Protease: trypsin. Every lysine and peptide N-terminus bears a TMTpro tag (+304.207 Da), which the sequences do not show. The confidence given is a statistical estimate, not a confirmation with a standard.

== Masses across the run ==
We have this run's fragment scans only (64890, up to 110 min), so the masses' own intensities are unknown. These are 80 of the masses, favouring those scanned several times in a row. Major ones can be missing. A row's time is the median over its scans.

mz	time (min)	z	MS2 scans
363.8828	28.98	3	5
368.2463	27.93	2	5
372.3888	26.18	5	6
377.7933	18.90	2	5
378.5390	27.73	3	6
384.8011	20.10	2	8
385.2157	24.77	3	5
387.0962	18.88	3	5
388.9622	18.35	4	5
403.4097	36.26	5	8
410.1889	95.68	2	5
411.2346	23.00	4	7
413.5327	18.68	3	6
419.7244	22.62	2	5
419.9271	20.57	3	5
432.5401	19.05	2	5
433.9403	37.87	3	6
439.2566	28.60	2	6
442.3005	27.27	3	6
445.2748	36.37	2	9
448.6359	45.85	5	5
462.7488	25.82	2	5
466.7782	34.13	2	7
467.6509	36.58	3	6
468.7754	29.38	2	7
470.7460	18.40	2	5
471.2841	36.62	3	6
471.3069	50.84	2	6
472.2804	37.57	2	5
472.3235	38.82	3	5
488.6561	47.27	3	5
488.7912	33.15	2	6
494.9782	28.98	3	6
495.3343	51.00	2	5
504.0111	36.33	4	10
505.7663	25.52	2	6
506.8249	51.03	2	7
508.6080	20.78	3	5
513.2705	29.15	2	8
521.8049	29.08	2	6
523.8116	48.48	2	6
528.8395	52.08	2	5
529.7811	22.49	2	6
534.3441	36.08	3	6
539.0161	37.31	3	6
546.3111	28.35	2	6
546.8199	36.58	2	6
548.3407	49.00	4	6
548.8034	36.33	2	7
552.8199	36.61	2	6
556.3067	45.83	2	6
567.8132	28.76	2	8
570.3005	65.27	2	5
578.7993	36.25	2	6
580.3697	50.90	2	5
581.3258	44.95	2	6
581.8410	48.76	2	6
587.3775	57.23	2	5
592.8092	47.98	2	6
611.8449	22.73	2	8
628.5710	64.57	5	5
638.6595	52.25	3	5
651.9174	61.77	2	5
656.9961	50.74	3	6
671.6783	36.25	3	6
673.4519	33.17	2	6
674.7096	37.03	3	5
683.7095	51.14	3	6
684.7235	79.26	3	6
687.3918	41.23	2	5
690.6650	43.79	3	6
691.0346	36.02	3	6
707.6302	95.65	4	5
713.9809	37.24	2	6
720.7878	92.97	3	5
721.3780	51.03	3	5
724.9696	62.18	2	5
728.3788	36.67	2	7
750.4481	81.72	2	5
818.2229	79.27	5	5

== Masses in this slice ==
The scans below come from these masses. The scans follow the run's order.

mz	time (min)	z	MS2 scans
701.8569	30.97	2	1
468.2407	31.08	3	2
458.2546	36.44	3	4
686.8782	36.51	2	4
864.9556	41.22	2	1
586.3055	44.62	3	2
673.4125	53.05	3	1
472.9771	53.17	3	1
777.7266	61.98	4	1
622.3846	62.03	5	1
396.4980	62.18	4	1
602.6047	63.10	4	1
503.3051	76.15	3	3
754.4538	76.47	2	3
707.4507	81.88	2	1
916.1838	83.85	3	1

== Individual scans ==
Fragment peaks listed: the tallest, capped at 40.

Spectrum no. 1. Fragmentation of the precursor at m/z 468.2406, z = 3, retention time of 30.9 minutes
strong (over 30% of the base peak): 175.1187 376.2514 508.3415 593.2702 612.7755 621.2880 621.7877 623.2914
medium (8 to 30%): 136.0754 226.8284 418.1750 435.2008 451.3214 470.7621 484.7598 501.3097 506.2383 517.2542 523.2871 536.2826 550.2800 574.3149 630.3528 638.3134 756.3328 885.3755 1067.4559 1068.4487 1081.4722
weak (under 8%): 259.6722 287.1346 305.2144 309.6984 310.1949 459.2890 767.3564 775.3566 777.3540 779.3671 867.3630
Top candidate: GREYSAMER
How sure: 99%
Labelled peaks:
  175.1187 y1 +R
  435.2008 y3 +ME
  506.2383 y4 +A
  593.2702 y5 +S
  756.3328 y6 +Y
  885.3755 y7 +E
  259.6722 b2^2+ +GR
  484.7598 b6^2+
  550.2800 b7^2+ +M
  287.1346 y2-17
  418.1750 y3-17
  867.3630 y7-18
  501.3097 b2-17
  630.3528 b3-17
  136.0754 imm(Y)
  305.2144 tag ion

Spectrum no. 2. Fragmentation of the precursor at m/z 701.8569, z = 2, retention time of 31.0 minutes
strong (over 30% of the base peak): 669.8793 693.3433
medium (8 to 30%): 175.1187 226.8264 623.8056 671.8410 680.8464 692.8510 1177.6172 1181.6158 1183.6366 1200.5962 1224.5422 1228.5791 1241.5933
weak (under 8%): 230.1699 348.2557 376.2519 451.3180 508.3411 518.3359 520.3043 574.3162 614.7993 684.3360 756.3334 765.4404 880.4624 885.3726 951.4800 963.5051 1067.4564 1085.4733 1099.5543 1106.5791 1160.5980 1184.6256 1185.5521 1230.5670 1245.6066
The same neutral mass as scan 1, at another charge and at about the same time. The peaks in common include scan 1's y1, y6 and y7.
Top candidate: GREYSAMER
How sure: 98%
Labelled peaks:
  175.1187 y1 +R
  756.3334 y6
  885.3726 y7 +E
  518.3359 b2 +GR
  1099.5543 b7
  614.7993 b8^2+ +E
  951.4800 b6-17
  692.8510 precursor-18^2+
  693.3433 precursor-17^2+

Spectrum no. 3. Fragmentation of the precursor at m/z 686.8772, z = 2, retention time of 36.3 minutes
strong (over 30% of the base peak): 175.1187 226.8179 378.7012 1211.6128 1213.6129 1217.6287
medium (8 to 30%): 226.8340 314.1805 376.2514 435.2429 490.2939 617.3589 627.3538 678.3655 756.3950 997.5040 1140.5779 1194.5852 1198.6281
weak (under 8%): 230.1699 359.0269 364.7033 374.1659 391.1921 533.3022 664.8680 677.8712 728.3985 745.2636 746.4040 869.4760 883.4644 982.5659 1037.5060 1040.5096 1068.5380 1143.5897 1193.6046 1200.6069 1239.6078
Top candidate: ANHEILTDR
How sure: 99%
Labelled peaks:
  175.1187 y1 +R
  391.1921 y3 +TD
  617.3589 y5 +IL
  746.4040 y6 +E
  883.4644 y7 +H
  997.5040 y8 +N
  376.2514 b1 +A
  490.2939 b2 +N
  627.3538 b3 +H
  756.3950 b4 +E
  378.7012 b4^2+
  869.4760 b5 +I
  435.2429 b5^2+
  982.5659 b6 +L
  1198.6281 b8 +TD
  374.1659 y3-17
  728.3985 y6-18
  364.7033 y6-18^2+
  533.3022 b7-18^2+
  677.8712 precursor-18^2+
  678.3655 precursor-17^2+

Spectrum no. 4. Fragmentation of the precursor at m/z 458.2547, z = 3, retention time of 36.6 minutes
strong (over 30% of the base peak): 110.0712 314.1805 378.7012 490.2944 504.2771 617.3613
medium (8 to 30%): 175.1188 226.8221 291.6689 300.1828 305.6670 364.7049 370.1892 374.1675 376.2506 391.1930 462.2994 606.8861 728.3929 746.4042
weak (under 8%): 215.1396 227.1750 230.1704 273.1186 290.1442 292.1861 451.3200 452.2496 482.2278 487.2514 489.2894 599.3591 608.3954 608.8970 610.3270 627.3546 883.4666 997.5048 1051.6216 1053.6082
Same neutral mass as scan 3, in a different charge state and at about the same time. Shared peaks include that scan's b3, b4^2+, y1, y3, y5, y6, y7 and y8.
Top candidate: ANHEILTDR
How sure: 99%
Labelled peaks:
  175.1188 y1 +R
  290.1442 y2 +D
  391.1930 y3 +T
  504.2771 y4 +L
  617.3613 y5 +I
  746.4042 y6 +E
  883.4666 y7 +H
  997.5048 y8 +N
  376.2506 b1 +A
  490.2944 b2 +N
  627.3546 b3 +H
  314.1805 b3^2+
  378.7012 b4^2+ +E
  273.1186 y2-17
  374.1675 y3-17
  487.2514 y4-17
  300.1828 y5-18^2+
  728.3929 y6-18
  610.3270 b3-17
  305.6670 b3-17^2+
  370.1892 b4-17^2+
  462.2994 a2
  599.3591 a3
  452.2496 precursor-18^3+
  215.1396 int(LT)
  227.1750 int(IL)
  110.0712 imm(H)

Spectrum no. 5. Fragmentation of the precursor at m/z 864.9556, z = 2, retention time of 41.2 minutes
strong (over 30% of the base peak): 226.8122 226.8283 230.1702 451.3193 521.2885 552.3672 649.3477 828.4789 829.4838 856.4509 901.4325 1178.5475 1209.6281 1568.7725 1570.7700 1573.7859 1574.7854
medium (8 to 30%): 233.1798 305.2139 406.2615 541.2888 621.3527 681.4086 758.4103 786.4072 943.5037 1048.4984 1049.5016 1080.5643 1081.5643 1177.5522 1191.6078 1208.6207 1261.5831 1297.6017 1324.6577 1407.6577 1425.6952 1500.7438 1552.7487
Top candidate: TDQHDFETK
How sure: 99%
Labelled peaks:
  451.3193 y1 +K
  552.3672 y2 +T
  681.4086 y3 +E
  828.4789 y4 +F
  943.5037 y5 +D
  1080.5643 y6 +H
  1208.6207 y7 +Q
  406.2615 b1 +T
  521.2885 b2 +D
  649.3477 b3 +Q
  786.4072 b4 +H
  901.4325 b5 +D
  1048.4984 b6 +F
  1177.5522 b7 +E
  621.3527 a3
  758.4103 a4
  305.2139 tag ion
  829.4838 y4 isotope
  1049.5016 b6 isotope

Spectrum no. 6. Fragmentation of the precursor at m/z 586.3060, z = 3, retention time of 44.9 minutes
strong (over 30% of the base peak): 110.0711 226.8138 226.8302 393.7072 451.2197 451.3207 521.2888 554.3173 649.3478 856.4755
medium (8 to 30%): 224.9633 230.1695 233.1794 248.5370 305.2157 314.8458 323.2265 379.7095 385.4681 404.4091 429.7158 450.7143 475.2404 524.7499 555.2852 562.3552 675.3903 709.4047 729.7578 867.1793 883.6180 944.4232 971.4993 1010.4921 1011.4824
Relative to scan 5, this peptide measures about 28.00 Da heavier. Shared peaks include scan 5's b2, b3 and y1. Shifted by that mass: that scan's y3 to 709.4047, y4 to 856.4755, y5 to 971.4993.
Top candidate: TDQHDFET(+27.99)K
How sure: 90%
Labelled peaks:
  451.3207 y1 +K
  709.4047 y3 +ET(+27.99)
  856.4755 y4 +F
  971.4993 y5 +D
  521.2888 b2 +TD
  649.3478 b3 +Q
  393.7072 b4^2+ +H
  451.2197 b5^2+ +D
  524.7499 b6^2+ +F
  562.3552 y2-18
  110.0711 imm(H)
  305.2157 tag ion

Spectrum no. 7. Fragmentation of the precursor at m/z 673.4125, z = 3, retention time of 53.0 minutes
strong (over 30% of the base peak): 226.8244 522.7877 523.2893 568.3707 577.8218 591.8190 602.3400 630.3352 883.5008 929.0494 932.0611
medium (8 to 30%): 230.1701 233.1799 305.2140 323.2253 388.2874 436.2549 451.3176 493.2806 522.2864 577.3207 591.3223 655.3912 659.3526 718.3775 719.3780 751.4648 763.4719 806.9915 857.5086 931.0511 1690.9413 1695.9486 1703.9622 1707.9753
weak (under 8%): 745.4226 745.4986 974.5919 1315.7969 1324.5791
Top candidate: TSPLKPVSTVQPR
How sure: 90%
Labelled peaks:
  883.5008 y8
  1315.7969 y9 +K
  763.4719 y11^2+ +PL
  806.9915 y12^2+ +S
  568.3707 b5^2+
  751.4648 b9-18^2+
  305.2140 tag ion

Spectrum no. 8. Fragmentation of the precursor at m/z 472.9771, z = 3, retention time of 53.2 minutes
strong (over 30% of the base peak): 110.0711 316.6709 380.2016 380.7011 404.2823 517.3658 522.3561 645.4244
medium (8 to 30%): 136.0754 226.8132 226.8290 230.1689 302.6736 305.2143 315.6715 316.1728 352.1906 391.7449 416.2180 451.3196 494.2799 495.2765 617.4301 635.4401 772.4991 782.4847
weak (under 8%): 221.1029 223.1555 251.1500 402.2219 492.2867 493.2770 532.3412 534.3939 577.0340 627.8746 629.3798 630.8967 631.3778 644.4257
Top candidate: VIQHLAK
How sure: 99%
Labelled peaks:
  451.3196 y1 +K
  522.3561 y2 +A
  635.4401 y3 +L
  772.4991 y4 +H
  404.2823 b1 +V
  517.3658 b2 +I
  645.4244 b3 +Q
  782.4847 b4 +H
  391.7449 b4^2+
  617.4301 a3
  223.1555 int(HL-28)
  251.1500 int(HL)
  110.0711 imm(H)
  305.2143 tag ion

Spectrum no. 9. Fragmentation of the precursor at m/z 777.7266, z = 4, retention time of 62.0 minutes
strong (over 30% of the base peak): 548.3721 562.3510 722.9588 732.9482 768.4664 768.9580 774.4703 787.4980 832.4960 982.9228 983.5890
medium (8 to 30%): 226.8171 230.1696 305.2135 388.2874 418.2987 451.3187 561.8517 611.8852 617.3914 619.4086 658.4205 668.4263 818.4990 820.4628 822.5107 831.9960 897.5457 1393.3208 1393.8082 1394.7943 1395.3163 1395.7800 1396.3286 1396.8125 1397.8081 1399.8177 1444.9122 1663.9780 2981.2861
Top candidate: LTKGDVLEAQPGAKPAAPK
How sure: 99%
Labelled peaks:
  451.3187 y1 +K
  548.3721 y2 +P
  619.4086 y3 +A
  787.4980 y5 +PA
  1444.9122 y9
  722.9588 y9^2+
  822.5107 y11^2+ +AQ
  897.5457 y18^3+
  418.2987 b1 +L
  562.3510 b5^2+
  611.8852 b6^2+ +V
  668.4263 b7^2+ +L
  732.9482 b8^2+ +E
  768.4664 b9^2+ +A
  1663.9780 b10 +Q
  832.4960 b10^2+
  774.4703 b14^3+
  658.4205 int(PGAK)
  305.2135 tag ion

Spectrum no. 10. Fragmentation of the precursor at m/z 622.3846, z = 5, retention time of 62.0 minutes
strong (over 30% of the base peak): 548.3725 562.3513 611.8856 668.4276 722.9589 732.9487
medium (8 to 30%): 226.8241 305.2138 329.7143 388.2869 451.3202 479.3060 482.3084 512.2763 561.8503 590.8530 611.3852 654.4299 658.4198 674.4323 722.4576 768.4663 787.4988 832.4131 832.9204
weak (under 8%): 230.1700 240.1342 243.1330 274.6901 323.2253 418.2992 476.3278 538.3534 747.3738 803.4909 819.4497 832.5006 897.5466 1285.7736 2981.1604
Same neutral mass as scan 9, in a different charge state and at about the same time. The peaks in common include scan 9's b8^2+, b9^2+, b10^2+, y1, y2, y5, y9^2+ and y18^3+.
Top candidate: LTKGDVLEAQPGAKPAAPK
How sure: 99%
Labelled peaks:
  451.3202 y1 +K
  548.3725 y2 +P
  274.6901 y2^2+
  787.4988 y5 +PAA
  674.4323 y8^2+ +GAK
  722.9589 y9^2+ +P
  482.3084 y9^3+
  897.5466 y18^3+
  418.2992 b1 +L
  476.3278 b3^2+ +TK
  562.3513 b5^2+ +GD
  611.8856 b6^2+ +V
  668.4276 b7^2+ +L
  732.9487 b8^2+ +E
  768.4663 b9^2+ +A
  832.5006 b10^2+ +Q
  240.1342 int(PAA)
  243.1330 int(LE)
  658.4198 int(PGAK)
  305.2138 tag ion

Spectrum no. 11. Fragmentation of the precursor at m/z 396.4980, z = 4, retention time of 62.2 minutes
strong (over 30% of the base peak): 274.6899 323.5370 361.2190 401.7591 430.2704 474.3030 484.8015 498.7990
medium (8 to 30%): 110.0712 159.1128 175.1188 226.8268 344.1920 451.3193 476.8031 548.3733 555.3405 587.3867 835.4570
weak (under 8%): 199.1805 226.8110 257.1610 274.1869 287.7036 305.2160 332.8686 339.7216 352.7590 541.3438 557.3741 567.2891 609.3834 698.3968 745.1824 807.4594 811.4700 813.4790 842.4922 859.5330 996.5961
Top candidate: IRIDGHLISVR
How sure: 99%
Labelled peaks:
  175.1188 y1 +R
  274.1869 y2 +V
  361.2190 y3 +S
  474.3030 y4 +I
  587.3867 y5 +L
  287.7036 b2^2+ +IR
  401.7591 b4^2+ +ID
  859.5330 b5 +G
  430.2704 b5^2+
  996.5961 b6 +H
  498.7990 b6^2+
  332.8686 b6^3+
  555.3405 b7^2+ +L
  257.1610 y2-17
  344.1920 y3-17
  557.3741 b2-17
  110.0712 imm(H)
  305.2160 tag ion

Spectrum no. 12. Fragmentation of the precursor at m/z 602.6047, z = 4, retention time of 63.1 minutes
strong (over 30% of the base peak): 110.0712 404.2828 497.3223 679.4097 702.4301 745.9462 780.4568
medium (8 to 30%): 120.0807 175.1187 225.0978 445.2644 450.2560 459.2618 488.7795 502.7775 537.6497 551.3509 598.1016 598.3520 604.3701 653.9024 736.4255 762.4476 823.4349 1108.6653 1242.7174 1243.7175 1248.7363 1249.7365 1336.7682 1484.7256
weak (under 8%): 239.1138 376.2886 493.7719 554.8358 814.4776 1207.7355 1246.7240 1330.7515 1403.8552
Top candidate: VFQTHSPVVDSISVKR
How sure: 99%
Labelled peaks:
  175.1187 y1 +R
  497.3223 y6^2+
  1108.6653 y7 +D
  554.8358 y7^2+
  1207.7355 y8 +V
  604.3701 y8^2+
  653.9024 y9^2+ +V
  1403.8552 y10 +P
  702.4301 y10^2+
  745.9462 y11^2+ +S
  814.4776 y12^2+ +H
  404.2828 b1 +V
  551.3509 b2 +F
  679.4097 b3 +Q
  780.4568 b4 +T
  459.2618 b5^2+ +H
  502.7775 b6^2+ +S
  762.4476 b4-18
  450.2560 b5-18^2+
  493.7719 b6-18^2+
  376.2886 a1
  598.1016 precursor-18^4+
  598.3520 precursor-17^4+
  225.0978 int(HS)
  239.1138 int(TH)
  110.0712 imm(H)
  120.0807 imm(F)

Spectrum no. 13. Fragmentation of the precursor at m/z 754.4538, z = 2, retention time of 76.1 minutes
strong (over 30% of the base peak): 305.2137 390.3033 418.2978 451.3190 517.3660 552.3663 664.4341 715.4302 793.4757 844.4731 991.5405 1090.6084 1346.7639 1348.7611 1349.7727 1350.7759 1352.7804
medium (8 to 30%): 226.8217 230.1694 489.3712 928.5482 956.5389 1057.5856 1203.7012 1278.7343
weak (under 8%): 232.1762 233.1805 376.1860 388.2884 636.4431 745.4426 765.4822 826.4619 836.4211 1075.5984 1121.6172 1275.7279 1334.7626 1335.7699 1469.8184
Top candidate: LVFEYTK
How sure: 99%
Labelled peaks:
  451.3190 y1 +K
  552.3663 y2 +T
  715.4302 y3 +Y
  844.4731 y4 +E
  991.5405 y5 +F
  1090.6084 y6 +V
  418.2978 b1 +L
  517.3660 b2 +V
  664.4341 b3 +F
  793.4757 b4 +E
  956.5389 b5 +Y
  1057.5856 b6 +T
  826.4619 y4-18
  390.3033 a1
  489.3712 a2
  636.4431 a3
  765.4822 a4
  928.5482 a5
  745.4426 precursor-18^2+
  376.1860 int(VFE)
  305.2137 tag ion

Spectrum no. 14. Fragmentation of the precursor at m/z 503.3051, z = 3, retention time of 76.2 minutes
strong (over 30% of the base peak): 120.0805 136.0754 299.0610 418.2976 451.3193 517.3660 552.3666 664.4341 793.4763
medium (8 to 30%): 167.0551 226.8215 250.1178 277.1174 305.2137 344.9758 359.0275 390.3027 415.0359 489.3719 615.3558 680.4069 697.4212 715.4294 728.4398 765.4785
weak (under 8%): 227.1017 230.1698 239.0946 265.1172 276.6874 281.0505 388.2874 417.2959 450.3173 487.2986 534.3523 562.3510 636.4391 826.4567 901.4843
The same neutral mass as scan 13, in a different charge state and at about the same time. Recurring here: that scan's b1, b2, b3, b4, y1, y2 and y3.
Top candidate: LVFEYTK
How sure: 99%
Labelled peaks:
  451.3193 y1 +K
  552.3666 y2 +T
  276.6874 y2^2+
  715.4294 y3 +Y
  418.2976 b1 +L
  517.3660 b2 +V
  664.4341 b3 +F
  793.4763 b4 +E
  534.3523 y2-18
  697.4212 y3-18
  826.4567 y4-18
  390.3027 a1
  489.3719 a2
  636.4391 a3
  765.4785 a4
  265.1172 int(YT)
  277.1174 int(FE)
  120.0805 imm(F)
  136.0754 imm(Y)
  305.2137 tag ion

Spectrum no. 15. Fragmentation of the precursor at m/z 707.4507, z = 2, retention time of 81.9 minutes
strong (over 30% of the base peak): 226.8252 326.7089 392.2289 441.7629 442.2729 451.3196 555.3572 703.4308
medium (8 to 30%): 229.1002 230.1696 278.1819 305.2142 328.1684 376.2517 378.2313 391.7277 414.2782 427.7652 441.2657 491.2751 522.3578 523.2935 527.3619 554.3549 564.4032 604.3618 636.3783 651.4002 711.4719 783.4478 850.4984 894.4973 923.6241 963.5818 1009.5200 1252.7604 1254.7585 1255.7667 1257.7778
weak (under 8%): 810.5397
Top candidate: ADLVFLK
How sure: 99%
Labelled peaks:
  451.3196 y1 +K
  564.4032 y2 +L
  711.4719 y3 +F
  810.5397 y4 +V
  923.6241 y5 +L
  376.2517 b1 +A
  491.2751 b2 +D
  604.3618 b3 +L
  703.4308 b4 +V
  850.4984 b5 +F
  963.5818 b6 +L
  305.2142 tag ion
Apparently also in the isolation window: HIPMVVMDWGEAK, charge 3, m/z 707.72; its peaks: y2 522.3578, b2 555.3572, y3 651.4002, b4 783.4478, y5 894.4973, y6 1009.5200

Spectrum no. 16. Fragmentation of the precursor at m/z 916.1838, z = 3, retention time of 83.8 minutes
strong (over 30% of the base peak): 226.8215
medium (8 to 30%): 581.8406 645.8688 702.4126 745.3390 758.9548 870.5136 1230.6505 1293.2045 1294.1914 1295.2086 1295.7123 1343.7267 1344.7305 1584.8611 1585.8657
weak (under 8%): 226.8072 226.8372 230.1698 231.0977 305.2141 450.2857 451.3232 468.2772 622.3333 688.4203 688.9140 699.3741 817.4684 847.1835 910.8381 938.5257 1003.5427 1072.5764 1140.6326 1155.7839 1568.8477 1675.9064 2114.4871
Top candidate: YKFDQIIGTSDQIQNVLR
How sure: 90%
Labelled peaks:
  870.5136 y7
  1072.5764 y9 +SD
  1230.6505 y11 +GT
  1343.7267 y12 +I
  1584.8611 y14 +QI
  468.2772 b1 +Y
  581.8406 b4^2+ +KFD
  645.8688 b5^2+ +Q
  702.4126 b6^2+ +I
  758.9548 b7^2+ +I
  305.2141 tag ion
  1344.7305 y12 isotope
  1585.8657 y14 isotope

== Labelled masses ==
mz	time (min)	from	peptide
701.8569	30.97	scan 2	GREYSAMER
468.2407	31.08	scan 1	GREYSAMER
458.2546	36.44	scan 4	ANHEILTDR
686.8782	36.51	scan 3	ANHEILTDR
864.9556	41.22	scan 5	TDQHDFETK
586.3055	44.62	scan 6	TDQHDFET(+27.99)K
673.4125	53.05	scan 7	TSPLKPVSTVQPR
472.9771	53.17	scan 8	VIQHLAK
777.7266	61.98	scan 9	LTKGDVLEAQPGAKPAAPK
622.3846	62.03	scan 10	LTKGDVLEAQPGAKPAAPK
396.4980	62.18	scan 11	IRIDGHLISVR
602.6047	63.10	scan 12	VFQTHSPVVDSISVKR
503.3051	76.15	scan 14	LVFEYTK
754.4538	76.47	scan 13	LVFEYTK
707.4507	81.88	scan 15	ADLVFLK
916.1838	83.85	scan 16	YKFDQIIGTSDQIQNVLR